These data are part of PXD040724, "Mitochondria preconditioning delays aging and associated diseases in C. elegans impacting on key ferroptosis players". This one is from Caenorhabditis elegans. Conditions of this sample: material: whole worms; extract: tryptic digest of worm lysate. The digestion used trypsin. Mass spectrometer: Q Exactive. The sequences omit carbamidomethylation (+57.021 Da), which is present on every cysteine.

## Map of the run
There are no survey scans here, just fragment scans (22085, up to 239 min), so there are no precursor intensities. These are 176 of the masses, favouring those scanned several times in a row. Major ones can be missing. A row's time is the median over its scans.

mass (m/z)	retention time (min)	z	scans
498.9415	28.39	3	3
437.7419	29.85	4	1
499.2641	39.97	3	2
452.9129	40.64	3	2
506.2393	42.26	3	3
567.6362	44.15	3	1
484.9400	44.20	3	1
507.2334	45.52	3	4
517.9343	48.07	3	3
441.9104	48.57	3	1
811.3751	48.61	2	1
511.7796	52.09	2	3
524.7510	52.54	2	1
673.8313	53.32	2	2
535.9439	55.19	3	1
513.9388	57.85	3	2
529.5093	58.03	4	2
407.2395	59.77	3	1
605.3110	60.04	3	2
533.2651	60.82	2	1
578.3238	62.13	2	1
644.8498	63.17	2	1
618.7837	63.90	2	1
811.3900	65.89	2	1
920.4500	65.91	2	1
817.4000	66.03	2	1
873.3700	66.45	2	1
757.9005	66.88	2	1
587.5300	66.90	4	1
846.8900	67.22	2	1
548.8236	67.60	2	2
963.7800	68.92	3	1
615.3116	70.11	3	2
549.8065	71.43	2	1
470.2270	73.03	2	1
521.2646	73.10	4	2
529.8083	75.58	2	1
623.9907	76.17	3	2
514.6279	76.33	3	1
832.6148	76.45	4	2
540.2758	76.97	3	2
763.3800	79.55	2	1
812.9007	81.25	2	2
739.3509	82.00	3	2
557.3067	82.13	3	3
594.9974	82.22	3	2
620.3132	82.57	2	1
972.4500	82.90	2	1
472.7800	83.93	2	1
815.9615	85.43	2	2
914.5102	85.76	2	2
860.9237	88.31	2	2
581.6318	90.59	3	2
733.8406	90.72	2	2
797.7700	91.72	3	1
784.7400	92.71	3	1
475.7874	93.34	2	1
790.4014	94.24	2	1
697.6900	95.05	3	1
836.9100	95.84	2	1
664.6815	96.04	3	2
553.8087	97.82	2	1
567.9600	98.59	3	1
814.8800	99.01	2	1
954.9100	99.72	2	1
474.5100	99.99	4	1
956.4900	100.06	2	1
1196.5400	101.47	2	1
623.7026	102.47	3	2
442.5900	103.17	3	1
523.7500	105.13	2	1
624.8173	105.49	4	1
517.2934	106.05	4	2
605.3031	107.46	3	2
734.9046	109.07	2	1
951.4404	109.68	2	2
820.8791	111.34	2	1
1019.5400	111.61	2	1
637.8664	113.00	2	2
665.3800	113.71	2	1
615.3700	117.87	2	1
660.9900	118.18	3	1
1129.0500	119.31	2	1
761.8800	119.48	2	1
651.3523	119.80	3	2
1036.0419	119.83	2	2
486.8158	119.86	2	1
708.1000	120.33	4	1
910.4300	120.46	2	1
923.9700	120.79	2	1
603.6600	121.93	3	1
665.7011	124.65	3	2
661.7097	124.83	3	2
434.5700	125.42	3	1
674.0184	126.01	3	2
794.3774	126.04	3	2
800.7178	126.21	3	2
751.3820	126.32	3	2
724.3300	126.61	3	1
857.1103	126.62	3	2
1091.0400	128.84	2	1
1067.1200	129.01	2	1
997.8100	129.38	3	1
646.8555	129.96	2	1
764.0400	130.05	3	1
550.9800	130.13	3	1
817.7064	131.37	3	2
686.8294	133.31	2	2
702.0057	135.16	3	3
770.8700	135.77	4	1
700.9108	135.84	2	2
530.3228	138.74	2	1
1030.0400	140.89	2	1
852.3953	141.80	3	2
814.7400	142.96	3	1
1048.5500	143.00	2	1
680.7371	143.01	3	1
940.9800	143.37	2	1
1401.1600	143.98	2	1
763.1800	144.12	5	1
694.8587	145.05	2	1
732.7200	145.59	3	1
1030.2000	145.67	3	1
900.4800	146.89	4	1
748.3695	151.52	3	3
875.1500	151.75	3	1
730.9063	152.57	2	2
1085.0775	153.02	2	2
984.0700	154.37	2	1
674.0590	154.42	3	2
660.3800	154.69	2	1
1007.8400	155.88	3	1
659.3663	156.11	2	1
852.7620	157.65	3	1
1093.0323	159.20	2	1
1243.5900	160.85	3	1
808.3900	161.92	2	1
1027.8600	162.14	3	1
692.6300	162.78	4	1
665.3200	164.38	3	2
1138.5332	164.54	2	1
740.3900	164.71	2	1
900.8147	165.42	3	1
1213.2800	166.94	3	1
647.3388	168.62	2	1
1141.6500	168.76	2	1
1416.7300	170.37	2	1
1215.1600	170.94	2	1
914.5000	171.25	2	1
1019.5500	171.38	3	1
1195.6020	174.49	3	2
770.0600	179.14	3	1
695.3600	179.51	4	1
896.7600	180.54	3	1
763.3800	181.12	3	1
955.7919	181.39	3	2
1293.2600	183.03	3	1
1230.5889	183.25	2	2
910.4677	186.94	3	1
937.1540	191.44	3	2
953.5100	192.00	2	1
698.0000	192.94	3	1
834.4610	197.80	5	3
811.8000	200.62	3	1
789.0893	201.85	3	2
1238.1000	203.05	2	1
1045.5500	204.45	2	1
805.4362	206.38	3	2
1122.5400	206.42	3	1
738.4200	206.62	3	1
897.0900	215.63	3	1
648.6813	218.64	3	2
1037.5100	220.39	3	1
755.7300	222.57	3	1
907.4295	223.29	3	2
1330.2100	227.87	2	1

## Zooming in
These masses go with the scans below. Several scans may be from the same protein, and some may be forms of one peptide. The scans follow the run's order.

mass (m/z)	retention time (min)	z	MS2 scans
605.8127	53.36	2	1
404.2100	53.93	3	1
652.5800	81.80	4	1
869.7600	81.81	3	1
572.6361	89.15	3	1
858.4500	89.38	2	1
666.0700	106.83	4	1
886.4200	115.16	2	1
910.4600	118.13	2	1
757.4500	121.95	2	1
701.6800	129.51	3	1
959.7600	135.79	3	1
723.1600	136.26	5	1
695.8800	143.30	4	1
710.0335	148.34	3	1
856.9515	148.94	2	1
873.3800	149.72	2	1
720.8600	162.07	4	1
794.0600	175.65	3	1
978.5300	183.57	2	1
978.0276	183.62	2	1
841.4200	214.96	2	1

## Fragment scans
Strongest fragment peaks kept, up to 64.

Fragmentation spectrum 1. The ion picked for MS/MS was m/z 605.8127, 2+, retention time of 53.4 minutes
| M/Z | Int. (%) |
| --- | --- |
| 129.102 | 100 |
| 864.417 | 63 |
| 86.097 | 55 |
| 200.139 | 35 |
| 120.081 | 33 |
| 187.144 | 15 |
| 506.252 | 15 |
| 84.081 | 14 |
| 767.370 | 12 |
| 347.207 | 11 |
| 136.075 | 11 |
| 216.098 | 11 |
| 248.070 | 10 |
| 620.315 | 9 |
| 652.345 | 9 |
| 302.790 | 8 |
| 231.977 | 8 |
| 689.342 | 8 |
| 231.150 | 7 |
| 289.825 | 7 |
Peptide call: AKFPDGIYGSR (prob. 0.90)
Marked peaks: 84.081: imm K-NH3, 86.097: imm L/I, 120.081: imm F, 136.075: imm Y, 200.139: b2, 347.207: b3, 506.252: y9 2+, 652.345: y6, 767.370: y7, 864.417: y8

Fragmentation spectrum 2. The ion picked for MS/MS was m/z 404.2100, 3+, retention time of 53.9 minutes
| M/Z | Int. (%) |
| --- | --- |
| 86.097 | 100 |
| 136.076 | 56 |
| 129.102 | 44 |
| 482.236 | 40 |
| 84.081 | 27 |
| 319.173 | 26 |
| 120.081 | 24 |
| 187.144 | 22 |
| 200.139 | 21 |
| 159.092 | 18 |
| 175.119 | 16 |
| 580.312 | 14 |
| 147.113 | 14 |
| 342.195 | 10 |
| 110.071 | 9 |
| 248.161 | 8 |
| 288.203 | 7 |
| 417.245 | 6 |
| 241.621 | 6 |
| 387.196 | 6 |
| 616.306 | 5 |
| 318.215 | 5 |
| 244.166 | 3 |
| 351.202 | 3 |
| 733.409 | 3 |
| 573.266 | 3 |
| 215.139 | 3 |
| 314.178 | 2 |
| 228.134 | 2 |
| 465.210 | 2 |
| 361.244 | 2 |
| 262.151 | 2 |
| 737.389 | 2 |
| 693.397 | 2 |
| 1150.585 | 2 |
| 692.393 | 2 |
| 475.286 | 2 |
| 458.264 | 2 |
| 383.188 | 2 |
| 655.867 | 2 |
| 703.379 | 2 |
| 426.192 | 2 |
Peptide call: AKFPDGIYGSR (prob. 0.99)
Marked peaks: 84.081: imm K-NH3, 86.097: imm L/I, 120.081: imm F, 136.076: imm Y, 175.119: y1, 200.139: b2, 241.621: y4 2+, 262.151: y2, 319.173: y3, 465.210: y4-NH3, 482.236: y4, 616.306: b6

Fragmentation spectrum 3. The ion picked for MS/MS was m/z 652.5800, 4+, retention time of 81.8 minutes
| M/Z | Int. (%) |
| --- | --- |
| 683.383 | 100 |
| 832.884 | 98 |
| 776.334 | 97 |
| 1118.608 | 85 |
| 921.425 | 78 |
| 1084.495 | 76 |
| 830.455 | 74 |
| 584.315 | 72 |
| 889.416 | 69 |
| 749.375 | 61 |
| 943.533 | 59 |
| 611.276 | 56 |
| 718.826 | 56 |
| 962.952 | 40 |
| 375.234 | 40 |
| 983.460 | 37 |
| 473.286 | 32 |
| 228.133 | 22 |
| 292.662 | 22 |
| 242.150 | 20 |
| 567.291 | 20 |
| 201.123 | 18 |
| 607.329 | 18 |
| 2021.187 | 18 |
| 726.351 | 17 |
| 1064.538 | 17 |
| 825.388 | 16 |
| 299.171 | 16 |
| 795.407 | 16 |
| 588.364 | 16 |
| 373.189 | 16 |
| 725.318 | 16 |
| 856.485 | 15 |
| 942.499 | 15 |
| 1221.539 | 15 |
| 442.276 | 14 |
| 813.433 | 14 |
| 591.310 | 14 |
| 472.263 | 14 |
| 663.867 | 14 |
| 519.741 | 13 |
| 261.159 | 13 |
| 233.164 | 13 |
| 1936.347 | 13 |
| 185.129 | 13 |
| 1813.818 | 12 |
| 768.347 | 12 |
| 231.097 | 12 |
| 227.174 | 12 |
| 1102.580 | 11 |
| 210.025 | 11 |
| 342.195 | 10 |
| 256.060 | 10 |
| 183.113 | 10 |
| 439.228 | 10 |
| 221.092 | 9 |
Peptide call: KAAANQVFLLDSGAHYGDGTTDVTR (prob. 0.90)
Marked peaks: 183.113: b2-NH3, 201.123: int(VT), 221.092: int(YG), 227.174: int(LL), 228.133: int(QV), 233.164: int(FL-CO), 261.159: int(FL), 292.662: b6 2+, 342.195: b7 2+, 375.234: y3, 439.228: b5-NH3, 472.263: b9 2+, 567.291: b6-NH3, 584.315: b6, 591.310: y5, 611.276: y11 2+, 683.383: b7, 718.826: y14 2+, 749.375: y7, 776.334: y15 2+, 813.433: b8-NH3, 830.455: b8, 832.884: y16 2+, 889.416: y17 2+, 921.425: y9, 943.533: b9, 962.952: y18 2+, 1084.495: y10, 1221.539: y11

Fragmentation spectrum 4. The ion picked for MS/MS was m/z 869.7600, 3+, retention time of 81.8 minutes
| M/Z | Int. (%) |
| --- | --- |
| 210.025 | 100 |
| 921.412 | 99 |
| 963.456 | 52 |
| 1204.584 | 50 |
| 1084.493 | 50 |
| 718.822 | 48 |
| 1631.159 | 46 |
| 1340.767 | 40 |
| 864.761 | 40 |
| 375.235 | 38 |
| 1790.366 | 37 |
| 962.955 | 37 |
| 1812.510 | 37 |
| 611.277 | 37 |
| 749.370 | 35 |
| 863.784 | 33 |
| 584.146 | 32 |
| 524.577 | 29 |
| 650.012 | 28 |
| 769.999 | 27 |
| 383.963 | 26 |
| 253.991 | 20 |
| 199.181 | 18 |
The same neutral mass as scan 3, at another charge and at about the same time. Shared peaks include that scan's y3, y7, y9, y10, y11 2+, y14 2+ and y18 2+.
Peptide call: KAAANQVFLLDSGAHYGDGTTDVTR (prob. 0.90)
Marked peaks: 375.235: y3, 611.277: y11 2+, 718.822: y14 2+, 749.370: y7, 921.412: y9, 962.955: y18 2+, 963.456: y18 2+ isotope, 1084.493: y10, 1204.584: y23 2+

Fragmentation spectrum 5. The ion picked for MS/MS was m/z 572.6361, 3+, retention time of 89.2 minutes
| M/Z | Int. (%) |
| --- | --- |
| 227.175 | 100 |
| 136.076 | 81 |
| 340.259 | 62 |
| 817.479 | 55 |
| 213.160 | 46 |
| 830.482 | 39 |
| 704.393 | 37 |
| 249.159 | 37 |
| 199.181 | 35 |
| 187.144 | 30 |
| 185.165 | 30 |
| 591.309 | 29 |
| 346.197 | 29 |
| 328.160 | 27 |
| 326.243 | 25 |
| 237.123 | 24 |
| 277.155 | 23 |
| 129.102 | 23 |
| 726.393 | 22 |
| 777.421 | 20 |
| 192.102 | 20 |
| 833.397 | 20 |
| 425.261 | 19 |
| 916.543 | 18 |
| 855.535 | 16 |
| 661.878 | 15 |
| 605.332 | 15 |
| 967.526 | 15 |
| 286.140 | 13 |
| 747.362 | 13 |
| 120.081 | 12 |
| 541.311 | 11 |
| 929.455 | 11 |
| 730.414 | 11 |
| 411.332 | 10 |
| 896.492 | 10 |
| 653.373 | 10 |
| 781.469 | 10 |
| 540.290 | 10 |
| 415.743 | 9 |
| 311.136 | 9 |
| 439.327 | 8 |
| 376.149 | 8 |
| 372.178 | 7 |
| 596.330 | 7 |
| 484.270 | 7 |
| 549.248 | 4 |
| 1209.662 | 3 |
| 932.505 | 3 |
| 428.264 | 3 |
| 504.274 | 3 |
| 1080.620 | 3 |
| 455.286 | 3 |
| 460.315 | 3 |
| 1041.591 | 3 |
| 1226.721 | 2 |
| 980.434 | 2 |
Peptide call: YTEIELADKIDHLR (prob. 0.99)
Marked peaks: 136.076: imm Y, 237.123: a2, 372.178: int(EIE), 376.149: b3-H2O, 425.261: y3, 484.270: y8 2+, 540.290: y4, 596.330: y10-H2O 2+, 605.332: y10 2+, 653.373: y5, 661.878: y11 2+, 726.393: y12 2+, 781.469: y6, 896.492: y7, 967.526: y8, 1080.620: y9, 1209.662: y10

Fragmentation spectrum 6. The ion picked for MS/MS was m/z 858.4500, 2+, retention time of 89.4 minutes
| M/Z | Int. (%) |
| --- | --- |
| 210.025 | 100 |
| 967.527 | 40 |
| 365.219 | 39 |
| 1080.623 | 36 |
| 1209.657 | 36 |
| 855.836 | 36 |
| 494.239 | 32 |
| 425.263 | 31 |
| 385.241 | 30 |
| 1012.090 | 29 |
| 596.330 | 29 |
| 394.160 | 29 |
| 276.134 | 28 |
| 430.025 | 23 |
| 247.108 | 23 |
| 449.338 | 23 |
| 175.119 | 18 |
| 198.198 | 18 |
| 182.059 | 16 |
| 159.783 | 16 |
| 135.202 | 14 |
Same neutral mass as scan 5, in a different charge state and at about the same time. Shared peaks include that scan's y3, y8, y9 and y10.
Peptide call: YTEIELADKIDHLR (prob. 0.90)
Marked peaks: 175.119: y1, 247.108: b2-H2O, 394.160: b3, 425.263: y3, 596.330: y10-H2O 2+, 967.527: y8, 1080.623: y9, 1209.657: y10

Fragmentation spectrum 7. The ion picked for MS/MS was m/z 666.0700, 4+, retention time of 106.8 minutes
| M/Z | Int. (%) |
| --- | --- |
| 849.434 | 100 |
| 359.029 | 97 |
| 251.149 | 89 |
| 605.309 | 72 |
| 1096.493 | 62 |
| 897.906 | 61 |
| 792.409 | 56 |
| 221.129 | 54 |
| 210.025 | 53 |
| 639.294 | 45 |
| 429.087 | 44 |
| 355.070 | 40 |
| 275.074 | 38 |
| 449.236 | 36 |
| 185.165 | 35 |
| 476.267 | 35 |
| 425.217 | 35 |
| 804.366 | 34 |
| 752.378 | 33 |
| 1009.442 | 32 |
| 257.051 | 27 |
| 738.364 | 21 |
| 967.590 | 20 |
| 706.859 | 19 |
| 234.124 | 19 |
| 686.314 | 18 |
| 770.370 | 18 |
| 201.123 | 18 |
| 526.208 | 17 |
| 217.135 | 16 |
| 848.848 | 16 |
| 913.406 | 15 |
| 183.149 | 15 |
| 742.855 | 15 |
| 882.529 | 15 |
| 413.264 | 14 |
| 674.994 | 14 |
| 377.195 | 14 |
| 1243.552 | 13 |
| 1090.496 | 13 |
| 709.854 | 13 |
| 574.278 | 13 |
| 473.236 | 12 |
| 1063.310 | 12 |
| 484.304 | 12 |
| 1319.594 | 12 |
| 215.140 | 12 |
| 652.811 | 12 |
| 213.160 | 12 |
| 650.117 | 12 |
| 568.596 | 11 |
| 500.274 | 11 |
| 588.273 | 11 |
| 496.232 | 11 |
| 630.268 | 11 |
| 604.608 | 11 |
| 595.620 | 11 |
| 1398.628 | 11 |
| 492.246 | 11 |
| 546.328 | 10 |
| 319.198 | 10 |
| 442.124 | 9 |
Peptide call: unassigned

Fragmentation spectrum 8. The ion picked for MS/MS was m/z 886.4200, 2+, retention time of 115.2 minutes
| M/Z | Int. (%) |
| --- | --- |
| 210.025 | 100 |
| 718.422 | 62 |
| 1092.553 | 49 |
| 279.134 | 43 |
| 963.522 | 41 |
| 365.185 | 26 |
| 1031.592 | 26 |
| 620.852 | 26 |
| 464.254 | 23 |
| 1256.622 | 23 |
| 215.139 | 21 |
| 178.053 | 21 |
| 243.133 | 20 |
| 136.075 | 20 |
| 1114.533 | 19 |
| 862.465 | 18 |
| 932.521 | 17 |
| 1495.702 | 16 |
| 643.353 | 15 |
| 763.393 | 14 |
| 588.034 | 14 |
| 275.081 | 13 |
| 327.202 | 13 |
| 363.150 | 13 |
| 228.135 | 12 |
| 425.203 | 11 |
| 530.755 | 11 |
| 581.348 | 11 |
Peptide call: IENCYETVEAVVMSK (prob. 0.99)
Marked peaks: 136.075: imm Y, 215.139: a2, 243.133: b2, 365.185: y3, 464.254: y4, 763.393: y7, 862.465: y8, 963.522: y9, 1092.553: y10

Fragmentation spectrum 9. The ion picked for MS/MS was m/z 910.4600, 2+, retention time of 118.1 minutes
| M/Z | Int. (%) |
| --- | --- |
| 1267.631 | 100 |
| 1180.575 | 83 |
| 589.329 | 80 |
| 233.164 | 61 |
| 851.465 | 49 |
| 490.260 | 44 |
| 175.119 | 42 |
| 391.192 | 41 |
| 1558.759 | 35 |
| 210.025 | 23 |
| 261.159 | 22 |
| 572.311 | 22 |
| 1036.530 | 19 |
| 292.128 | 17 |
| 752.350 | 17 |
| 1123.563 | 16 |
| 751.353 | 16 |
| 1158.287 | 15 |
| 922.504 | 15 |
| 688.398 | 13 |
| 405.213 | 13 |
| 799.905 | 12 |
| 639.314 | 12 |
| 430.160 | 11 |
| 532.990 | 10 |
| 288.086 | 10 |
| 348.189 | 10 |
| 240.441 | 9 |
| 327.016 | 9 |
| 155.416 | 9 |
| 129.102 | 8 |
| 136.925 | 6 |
Peptide call: FLSGFSGSNAYVVVTDR as its M+1 isotope (prob. 0.99)
Marked peaks: 175.119: y1, 233.164: a2, 261.159: b2, 292.128: int(SGF), 348.189: b3, 391.192: y3, 405.213: b4, 490.260: y4, 572.311: y5-NH3, 589.329: y5, 639.314: b6, 688.398: y6, 851.465: y7, 922.504: y8, 1036.530: y9, 1123.563: y10, 1180.575: y11, 1267.631: y12, 1558.759: y15

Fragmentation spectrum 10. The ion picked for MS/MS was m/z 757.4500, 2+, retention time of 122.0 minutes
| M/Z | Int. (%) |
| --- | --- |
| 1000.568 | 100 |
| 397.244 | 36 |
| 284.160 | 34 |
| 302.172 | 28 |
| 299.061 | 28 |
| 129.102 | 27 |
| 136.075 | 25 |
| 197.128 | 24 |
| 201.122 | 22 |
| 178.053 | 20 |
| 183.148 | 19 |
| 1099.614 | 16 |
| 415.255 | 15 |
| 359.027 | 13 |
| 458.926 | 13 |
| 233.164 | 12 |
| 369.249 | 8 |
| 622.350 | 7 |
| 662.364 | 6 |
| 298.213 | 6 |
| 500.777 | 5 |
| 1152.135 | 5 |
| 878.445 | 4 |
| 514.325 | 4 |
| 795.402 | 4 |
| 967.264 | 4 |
Peptide call: SLTLVPIQTSIVDK (prob. 0.90)
Marked peaks: 129.102: y1-H2O, 197.128: int(VP), 201.122: b2, 284.160: b3-H2O, 302.172: b3, 397.244: b4-H2O, 415.255: b4, 514.325: b5, 662.364: y6, 1000.568: y9, 1099.614: y10

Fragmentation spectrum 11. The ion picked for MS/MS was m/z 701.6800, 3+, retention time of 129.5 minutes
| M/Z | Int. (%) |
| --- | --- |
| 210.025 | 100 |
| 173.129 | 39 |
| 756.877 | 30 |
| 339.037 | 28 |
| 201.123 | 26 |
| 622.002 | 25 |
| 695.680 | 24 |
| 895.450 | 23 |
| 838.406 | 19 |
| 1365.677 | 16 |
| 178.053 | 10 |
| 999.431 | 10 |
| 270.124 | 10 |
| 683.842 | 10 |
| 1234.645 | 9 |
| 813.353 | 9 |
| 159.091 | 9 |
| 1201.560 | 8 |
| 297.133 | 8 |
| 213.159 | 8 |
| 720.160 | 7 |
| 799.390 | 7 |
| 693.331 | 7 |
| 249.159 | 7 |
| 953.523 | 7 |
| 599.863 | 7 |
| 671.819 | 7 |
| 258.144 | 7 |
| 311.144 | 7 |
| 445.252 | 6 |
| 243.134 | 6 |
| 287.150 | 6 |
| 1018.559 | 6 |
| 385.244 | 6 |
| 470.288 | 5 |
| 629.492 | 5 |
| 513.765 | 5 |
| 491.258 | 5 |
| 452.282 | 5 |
Peptide call: QWLYFMDTYVRPVQEK (prob. 0.90)
Marked peaks: 159.091: imm W, 258.144: y2-H2O, 287.150: a2, 297.133: b2-H2O, 695.680: p-H2O 3+, 756.877: y12 2+, 838.406: y13 2+, 1018.559: y8, 1234.645: y10, 1365.677: y11

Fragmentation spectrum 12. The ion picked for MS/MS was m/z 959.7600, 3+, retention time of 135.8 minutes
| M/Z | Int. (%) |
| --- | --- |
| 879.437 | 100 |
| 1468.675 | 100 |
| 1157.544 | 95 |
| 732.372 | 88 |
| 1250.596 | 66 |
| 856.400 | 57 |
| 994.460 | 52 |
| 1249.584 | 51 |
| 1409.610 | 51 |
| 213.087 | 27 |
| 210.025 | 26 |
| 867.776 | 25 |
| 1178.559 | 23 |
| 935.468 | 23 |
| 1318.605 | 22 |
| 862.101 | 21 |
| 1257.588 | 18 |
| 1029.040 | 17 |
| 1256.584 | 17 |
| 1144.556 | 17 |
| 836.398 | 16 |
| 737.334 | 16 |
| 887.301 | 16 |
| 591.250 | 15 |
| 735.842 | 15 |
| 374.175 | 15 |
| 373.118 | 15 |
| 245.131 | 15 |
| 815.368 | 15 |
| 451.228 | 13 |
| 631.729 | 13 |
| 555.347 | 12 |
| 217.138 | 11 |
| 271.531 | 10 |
Peptide call: IMEPEHVVDQACPDVYDFPLMSER (prob. 0.90)
Marked peaks: 213.087: int(PD), 217.138: a2, 245.131: b2, 373.118: int(CPD), 374.175: b3, 451.228: int(HVVD), 732.372: y6, 737.334: b6, 836.398: b7, 879.437: y7, 935.468: b8, 994.460: y8, 1157.544: y9, 1178.559: b10, 1249.584: b11, 1250.596: b11 isotope, 1256.584: y10, 1257.588: y10 isotope, 1409.610: b12, 1468.675: y12

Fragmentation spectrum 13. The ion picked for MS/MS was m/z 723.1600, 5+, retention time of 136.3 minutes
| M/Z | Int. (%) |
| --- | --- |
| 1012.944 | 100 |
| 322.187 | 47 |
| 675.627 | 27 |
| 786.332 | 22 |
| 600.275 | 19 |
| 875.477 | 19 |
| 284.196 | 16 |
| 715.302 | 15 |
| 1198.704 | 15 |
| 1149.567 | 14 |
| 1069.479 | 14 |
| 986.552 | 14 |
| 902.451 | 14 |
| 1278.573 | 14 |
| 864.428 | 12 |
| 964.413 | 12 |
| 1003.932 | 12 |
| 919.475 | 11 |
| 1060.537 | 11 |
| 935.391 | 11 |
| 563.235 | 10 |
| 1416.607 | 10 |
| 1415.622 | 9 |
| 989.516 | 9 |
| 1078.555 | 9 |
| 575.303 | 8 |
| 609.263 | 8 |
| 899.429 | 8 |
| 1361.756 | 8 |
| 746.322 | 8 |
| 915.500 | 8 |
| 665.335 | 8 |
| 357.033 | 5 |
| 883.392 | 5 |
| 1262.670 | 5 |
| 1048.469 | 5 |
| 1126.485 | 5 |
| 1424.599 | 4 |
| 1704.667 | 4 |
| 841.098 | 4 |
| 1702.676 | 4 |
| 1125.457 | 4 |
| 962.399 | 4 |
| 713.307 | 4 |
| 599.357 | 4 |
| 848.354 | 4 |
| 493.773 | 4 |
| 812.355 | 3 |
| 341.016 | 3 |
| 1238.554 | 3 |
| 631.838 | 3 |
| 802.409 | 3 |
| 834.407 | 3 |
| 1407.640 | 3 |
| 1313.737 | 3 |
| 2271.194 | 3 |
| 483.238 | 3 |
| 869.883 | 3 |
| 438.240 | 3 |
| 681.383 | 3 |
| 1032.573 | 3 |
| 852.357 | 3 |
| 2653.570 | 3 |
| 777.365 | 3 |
Peptide call: VLALTSSKPMVAYLLPSTDAHHSEYLADYDFR as its M+1 isotope (prob. 0.90)
Marked peaks: 284.196: b3, 322.187: y2, 600.275: y4, 609.263: int(PSTDAH), 681.383: b13 2+, 715.302: y5, 786.332: y6, 812.355: y13 2+, 869.883: y14 2+, 899.429: y7, 1003.932: y17-NH3 2+, 1198.704: b12, 1278.573: y10, 1361.756: b13, 1415.622: y11

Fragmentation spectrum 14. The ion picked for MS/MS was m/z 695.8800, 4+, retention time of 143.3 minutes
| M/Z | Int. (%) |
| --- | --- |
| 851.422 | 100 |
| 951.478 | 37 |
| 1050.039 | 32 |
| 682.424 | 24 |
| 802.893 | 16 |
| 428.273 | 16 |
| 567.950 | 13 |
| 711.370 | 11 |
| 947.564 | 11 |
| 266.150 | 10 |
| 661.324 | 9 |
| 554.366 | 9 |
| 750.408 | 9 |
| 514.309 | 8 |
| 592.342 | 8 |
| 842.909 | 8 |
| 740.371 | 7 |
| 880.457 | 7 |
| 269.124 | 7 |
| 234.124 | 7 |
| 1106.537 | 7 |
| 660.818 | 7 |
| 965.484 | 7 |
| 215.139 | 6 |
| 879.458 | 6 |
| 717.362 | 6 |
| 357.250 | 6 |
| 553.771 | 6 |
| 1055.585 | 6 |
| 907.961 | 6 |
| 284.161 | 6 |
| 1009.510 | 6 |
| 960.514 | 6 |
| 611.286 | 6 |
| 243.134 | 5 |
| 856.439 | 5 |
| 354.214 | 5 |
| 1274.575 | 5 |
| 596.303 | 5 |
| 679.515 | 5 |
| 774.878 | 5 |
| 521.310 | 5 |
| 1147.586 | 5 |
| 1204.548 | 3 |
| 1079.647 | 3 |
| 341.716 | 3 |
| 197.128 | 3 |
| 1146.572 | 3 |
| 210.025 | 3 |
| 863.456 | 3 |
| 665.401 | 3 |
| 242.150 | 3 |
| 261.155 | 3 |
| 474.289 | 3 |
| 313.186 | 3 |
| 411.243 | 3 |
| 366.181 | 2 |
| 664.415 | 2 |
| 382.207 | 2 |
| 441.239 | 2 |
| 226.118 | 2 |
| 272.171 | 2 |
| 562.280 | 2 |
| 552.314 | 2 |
Peptide call: LKAAGLQPVSIPGNLVDEFWTDRPR as its M+1 isotope (prob. 0.99)
Marked peaks: 197.128: int(PV), 226.118: int(QP), 242.150: int(LQ), 266.150: int(PVS-H2O), 269.124: int(PGN), 272.171: y2, 284.161: int(PVS), 313.186: int(AAGL), 341.716: b7 2+, 382.207: int(IPGN), 411.243: y3-NH3, 428.273: y3, 474.289: b10-H2O 2+, 553.771: y8 2+, 554.366: b6, 567.950: y14 3+, 596.303: int(PGNLVD), 611.286: y9 2+, 660.818: y10 2+, 661.324: y10 2+ isotope, 664.415: b7-H2O, 665.401: b7-NH3, 682.424: b7, 717.362: y11 2+, 802.893: y13 2+, 842.909: y14-NH3 2+, 851.422: y14 2+, 907.961: y15 2+, 947.564: b10-H2O, 951.478: y16 2+, 1106.537: y8, 1204.548: y9-NH3

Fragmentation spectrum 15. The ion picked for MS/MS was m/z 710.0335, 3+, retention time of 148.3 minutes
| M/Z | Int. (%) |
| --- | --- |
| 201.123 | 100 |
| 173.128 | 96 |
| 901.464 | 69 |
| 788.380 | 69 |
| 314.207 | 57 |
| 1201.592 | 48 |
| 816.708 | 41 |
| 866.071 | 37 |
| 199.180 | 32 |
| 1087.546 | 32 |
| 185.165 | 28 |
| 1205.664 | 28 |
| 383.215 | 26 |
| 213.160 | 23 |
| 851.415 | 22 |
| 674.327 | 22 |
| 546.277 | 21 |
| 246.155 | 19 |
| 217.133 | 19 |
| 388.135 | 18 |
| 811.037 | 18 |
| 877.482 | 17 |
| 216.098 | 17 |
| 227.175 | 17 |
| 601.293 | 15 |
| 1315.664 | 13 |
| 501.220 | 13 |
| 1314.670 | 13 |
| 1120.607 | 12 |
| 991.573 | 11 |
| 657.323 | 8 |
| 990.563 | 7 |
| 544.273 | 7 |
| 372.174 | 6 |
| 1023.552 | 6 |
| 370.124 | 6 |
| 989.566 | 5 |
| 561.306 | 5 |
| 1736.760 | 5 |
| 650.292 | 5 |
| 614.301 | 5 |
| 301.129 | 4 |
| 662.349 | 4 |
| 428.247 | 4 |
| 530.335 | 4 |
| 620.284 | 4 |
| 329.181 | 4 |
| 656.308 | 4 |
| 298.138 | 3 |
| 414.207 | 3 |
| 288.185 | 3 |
Peptide call: SLLIEEEINWLNQYHAR (prob. 0.99)
Marked peaks: 173.128: a2, 199.180: int(LL-CO), 201.123: b2, 227.175: int(LL), 246.155: y2, 301.129: int(NW), 314.207: b3, 370.124: int(EEE-H2O), 372.174: int(IEE), 383.215: y3, 388.135: int(EEE), 501.220: int(IEEE), 544.273: y8 2+, 546.277: y4, 601.293: y9 2+, 674.327: y5, 788.380: y6, 901.464: y7, 1087.546: y8, 1201.592: y9, 1314.670: y10, 1315.664: y10 isotope

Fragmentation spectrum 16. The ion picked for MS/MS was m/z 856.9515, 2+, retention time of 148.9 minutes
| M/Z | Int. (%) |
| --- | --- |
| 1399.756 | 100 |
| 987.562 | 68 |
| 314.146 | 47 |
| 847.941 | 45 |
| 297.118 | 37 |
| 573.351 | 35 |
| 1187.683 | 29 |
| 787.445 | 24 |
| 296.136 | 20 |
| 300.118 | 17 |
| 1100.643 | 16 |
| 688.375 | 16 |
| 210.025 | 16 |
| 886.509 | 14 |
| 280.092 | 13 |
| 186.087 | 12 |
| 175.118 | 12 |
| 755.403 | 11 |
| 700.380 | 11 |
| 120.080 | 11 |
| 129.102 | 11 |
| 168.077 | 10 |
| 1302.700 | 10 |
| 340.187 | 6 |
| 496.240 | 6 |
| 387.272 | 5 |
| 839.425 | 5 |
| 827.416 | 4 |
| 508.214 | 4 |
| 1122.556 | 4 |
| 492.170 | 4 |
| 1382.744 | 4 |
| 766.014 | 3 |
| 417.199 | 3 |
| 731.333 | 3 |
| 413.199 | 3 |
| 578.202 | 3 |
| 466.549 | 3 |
Peptide call: QGQPDSITVVDWLVR (prob. 0.99)
Marked peaks: 168.077: b2-H2O, 175.118: y1, 186.087: b2, 296.136: b3-H2O, 297.118: b3-NH3, 300.118: int(PDS), 314.146: b3, 387.272: y3, 413.199: int(PDSI), 417.199: int(DSIT), 508.214: b5-H2O, 573.351: y4, 688.375: y5, 700.380: y12 2+, 755.403: y13-H2O 2+, 787.445: y6, 847.941: p-H2O 2+, 886.509: y7, 987.562: y8, 1100.643: y9, 1187.683: y10, 1302.700: y11, 1382.744: y12-NH3, 1399.756: y12

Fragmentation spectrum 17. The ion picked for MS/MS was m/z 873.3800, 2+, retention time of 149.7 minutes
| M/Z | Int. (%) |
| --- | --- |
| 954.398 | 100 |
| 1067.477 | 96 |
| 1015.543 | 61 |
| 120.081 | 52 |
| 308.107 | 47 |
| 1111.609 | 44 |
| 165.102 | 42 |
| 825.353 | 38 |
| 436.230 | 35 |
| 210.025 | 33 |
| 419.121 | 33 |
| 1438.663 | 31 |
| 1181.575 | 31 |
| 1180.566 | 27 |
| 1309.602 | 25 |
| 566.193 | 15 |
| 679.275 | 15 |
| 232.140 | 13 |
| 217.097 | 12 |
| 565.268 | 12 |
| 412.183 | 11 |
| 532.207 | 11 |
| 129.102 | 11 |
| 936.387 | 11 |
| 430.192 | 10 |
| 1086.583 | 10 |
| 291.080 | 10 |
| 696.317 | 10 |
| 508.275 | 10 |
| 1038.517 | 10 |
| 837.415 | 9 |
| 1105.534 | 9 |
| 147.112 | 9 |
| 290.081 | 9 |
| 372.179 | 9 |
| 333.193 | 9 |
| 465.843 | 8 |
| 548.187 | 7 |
Peptide call: FCEELIEEMEGFGR (prob. 0.99)
Marked peaks: 120.081: imm F, 232.140: y2, 290.081: int(CE), 308.107: b2, 372.179: int(EEL), 419.121: int(CEE), 436.230: y4, 532.207: int(CEEL), 548.187: b4-H2O, 565.268: y5, 566.193: b4, 679.275: b5, 696.317: y6, 825.353: y7, 936.387: y8-H2O, 954.398: y8, 1067.477: y9, 1180.566: y10, 1181.575: y10 isotope, 1309.602: y11, 1438.663: y12

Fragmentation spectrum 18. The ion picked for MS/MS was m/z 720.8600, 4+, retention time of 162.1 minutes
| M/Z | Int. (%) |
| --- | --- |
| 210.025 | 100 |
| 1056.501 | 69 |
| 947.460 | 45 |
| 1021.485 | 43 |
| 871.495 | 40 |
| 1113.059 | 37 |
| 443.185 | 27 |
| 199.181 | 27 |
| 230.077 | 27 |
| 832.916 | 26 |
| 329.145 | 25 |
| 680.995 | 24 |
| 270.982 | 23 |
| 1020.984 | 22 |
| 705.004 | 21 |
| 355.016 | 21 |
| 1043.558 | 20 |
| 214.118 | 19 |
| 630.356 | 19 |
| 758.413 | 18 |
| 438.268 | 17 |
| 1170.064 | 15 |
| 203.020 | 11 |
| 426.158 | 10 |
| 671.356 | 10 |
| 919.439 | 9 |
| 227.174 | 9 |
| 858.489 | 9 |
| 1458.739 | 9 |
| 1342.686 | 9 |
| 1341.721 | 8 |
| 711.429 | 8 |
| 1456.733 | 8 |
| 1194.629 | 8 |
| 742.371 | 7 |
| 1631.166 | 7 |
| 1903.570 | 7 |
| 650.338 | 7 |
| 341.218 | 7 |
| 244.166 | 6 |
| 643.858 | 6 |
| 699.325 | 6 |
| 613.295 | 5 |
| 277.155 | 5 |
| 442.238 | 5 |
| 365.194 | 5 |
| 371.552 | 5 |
Peptide call: no reliable match

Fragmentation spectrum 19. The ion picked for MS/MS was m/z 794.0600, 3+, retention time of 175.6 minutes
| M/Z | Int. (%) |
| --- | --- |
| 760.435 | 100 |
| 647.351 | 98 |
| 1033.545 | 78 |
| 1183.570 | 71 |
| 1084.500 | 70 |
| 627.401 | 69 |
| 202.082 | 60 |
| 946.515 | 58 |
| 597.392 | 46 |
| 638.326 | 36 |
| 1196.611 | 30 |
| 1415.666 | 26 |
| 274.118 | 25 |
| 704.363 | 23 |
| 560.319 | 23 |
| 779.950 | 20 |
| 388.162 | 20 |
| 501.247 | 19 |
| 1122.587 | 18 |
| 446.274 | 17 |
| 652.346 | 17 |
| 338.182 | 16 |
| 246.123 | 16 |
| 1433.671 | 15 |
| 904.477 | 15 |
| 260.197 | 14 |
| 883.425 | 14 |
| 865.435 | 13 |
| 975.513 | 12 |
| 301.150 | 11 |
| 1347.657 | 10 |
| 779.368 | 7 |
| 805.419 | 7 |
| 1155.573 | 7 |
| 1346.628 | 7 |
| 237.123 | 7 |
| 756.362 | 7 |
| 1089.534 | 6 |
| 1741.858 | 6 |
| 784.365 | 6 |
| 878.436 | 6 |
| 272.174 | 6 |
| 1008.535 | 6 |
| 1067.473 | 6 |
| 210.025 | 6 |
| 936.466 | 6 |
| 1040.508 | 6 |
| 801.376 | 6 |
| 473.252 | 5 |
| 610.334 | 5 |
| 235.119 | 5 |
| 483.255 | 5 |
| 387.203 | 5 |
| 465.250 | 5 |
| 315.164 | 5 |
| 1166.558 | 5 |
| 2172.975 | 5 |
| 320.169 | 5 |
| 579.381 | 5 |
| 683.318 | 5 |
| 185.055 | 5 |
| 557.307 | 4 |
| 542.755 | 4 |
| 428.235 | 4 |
Peptide call: SNVSIHPYGEVYSWISNWLK as its M+1 isotope (prob. 0.99)
Marked peaks: 185.055: b2-NH3, 202.082: b2, 235.119: int(HP), 246.123: int(SW-CO), 260.197: y2, 274.118: int(SW), 301.150: b3, 315.164: int(ISN), 320.169: int(SIH-H2O), 338.182: int(SIH), 387.203: int(SWI), 388.162: int(SNW), 446.274: y3, 465.250: y7-NH3 2+, 483.255: b5-H2O, 501.247: int(WISN), 542.755: b10 2+, 560.319: y4, 610.334: a6, 638.326: b6, 647.351: y5, 760.435: y6, 801.376: b14-H2O 2+, 946.515: y7, 1033.545: y8, 1067.473: b10-NH3, 1084.500: b10, 1155.573: a11, 1166.558: b11-NH3, 1183.570: b11, 1196.611: y9, 1346.628: b12, 1415.666: b13-H2O, 1433.671: b13, 1741.858: y14

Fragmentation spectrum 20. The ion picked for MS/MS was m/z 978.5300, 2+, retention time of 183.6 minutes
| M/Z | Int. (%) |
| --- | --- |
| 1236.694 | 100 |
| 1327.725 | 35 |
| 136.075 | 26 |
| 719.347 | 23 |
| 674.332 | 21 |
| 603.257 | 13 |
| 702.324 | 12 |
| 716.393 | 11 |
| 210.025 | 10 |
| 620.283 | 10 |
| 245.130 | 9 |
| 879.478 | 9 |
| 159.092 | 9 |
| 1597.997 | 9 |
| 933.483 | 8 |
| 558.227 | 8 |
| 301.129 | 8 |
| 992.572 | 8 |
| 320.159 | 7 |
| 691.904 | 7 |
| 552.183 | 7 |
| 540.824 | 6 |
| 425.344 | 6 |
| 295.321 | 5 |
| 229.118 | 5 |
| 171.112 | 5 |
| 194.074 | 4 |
Peptide call: VGYWNVPFITSAVLFNK as its M+1 isotope (prob. 0.90)
Marked peaks: 136.075: imm Y, 159.092: imm W, 171.112: int(AV), 301.129: int(WN), 320.159: b3, 603.257: b5-NH3, 620.283: b5, 702.324: b6-NH3, 719.347: b6, 992.572: y9, 1236.694: y11

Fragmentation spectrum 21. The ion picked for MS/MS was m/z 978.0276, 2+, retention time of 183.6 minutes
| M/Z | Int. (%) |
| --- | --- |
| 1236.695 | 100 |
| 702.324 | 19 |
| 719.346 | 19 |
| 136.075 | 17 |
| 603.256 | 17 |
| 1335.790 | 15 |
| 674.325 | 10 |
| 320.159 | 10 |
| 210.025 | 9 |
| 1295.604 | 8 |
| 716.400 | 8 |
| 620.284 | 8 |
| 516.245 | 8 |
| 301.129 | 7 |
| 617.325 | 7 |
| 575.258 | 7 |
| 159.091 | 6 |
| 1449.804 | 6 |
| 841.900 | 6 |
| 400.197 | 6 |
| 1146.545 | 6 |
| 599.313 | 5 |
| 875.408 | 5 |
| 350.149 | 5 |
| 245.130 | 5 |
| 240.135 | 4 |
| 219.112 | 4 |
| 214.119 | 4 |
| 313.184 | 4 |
Peptide call: VGYWNVPFITSAVLFNK (prob. 0.90)
Marked peaks: 136.075: imm Y, 159.091: imm W, 214.119: int(NV), 245.130: int(PF), 301.129: int(WN), 320.159: b3, 350.149: int(YW), 400.197: int(WNV), 603.256: b5-NH3, 617.325: int(PFITSA), 620.284: b5, 702.324: b6-NH3, 716.400: y13-H2O 2+, 719.346: b6, 1236.695: y11, 1449.804: y13

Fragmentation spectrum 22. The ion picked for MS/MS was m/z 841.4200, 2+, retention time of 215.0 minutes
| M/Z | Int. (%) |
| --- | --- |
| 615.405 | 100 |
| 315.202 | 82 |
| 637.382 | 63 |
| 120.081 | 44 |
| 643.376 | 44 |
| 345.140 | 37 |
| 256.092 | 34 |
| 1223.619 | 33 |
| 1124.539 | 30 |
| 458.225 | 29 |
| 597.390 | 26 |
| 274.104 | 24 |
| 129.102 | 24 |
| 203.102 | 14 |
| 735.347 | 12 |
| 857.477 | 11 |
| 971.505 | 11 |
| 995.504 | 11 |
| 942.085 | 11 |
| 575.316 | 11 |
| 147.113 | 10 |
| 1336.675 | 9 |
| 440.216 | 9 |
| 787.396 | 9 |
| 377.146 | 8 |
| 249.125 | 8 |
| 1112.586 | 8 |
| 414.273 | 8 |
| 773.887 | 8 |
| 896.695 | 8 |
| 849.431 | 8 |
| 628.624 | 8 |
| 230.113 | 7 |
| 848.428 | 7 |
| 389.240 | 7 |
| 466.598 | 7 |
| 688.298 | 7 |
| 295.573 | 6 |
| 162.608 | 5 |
Peptide call: DSAALVEFLCWLEK as its M+1 isotope (prob. 0.99)
Marked peaks: 120.081: imm F, 129.102: y1-H2O, 147.113: y1, 230.113: int(SAA), 256.092: b3-H2O, 274.104: b3, 345.140: b4, 389.240: y3, 440.216: b5-H2O, 458.225: b5, 575.316: y4, 735.347: y5, 848.428: y6, 849.431: y6 isotope, 995.504: y7, 1124.539: y8, 1223.619: y9, 1336.675: y10

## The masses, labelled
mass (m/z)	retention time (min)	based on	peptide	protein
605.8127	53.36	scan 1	AKFPDGIYGSR	app-1
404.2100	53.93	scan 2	AKFPDGIYGSR	app-1
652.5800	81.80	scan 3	KAAANQVFLLDSGAHYGDGTTDVTR	app-1
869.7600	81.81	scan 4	KAAANQVFLLDSGAHYGDGTTDVTR	app-1
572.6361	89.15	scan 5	YTEIELADKIDHLR	app-1
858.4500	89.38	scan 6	YTEIELADKIDHLR	app-1
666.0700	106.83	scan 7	unassigned	-
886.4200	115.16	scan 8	IENCYETVEAVVMSK	app-1
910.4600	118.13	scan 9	FLSGFSGSNAYVVVTDR as its M+1 isotope	app-1
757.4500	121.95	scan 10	SLTLVPIQTSIVDK	app-1
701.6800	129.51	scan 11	QWLYFMDTYVRPVQEK	let-268
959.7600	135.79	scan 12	IMEPEHVVDQACPDVYDFPLMSER	let-268
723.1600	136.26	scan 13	VLALTSSKPMVAYLLPSTDAHHSEYLADYDFR as its M+1 isotope	app-1
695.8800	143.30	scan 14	LKAAGLQPVSIPGNLVDEFWTDRPR as its M+1 isotope	app-1
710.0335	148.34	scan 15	SLLIEEEINWLNQYHAR	app-1
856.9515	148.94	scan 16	QGQPDSITVVDWLVR	app-1
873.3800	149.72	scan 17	FCEELIEEMEGFGR	let-268
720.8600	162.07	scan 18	unassigned	-
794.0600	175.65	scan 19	SNVSIHPYGEVYSWISNWLK as its M+1 isotope	app-1
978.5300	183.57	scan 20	VGYWNVPFITSAVLFNK as its M+1 isotope	let-268
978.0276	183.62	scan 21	VGYWNVPFITSAVLFNK	let-268
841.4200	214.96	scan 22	DSAALVEFLCWLEK as its M+1 isotope	app-1

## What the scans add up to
- Scans 1, 2, 3, 4, 5, 6, 8, 9, 10, 13, 14, 15, 16, 19 and 22: 12 peptides of Xaa-Pro aminopeptidase app-1 (app-1, O44750). These scans cover residues 19-50, 53-69, 97-111, 138-162, 255-274, 333-346, 354-367, 403-427, 455-465, 535-549 and 558-588 of its 616 residues.
- Scans 11, 12, 17, 20 and 21: 4 peptides of Multifunctional procollagen lysine hydroxylase and glycosyltransferase (let-268, Q20679). These scans cover residues 442-458, 543-580 and 613-628 of its 730 residues.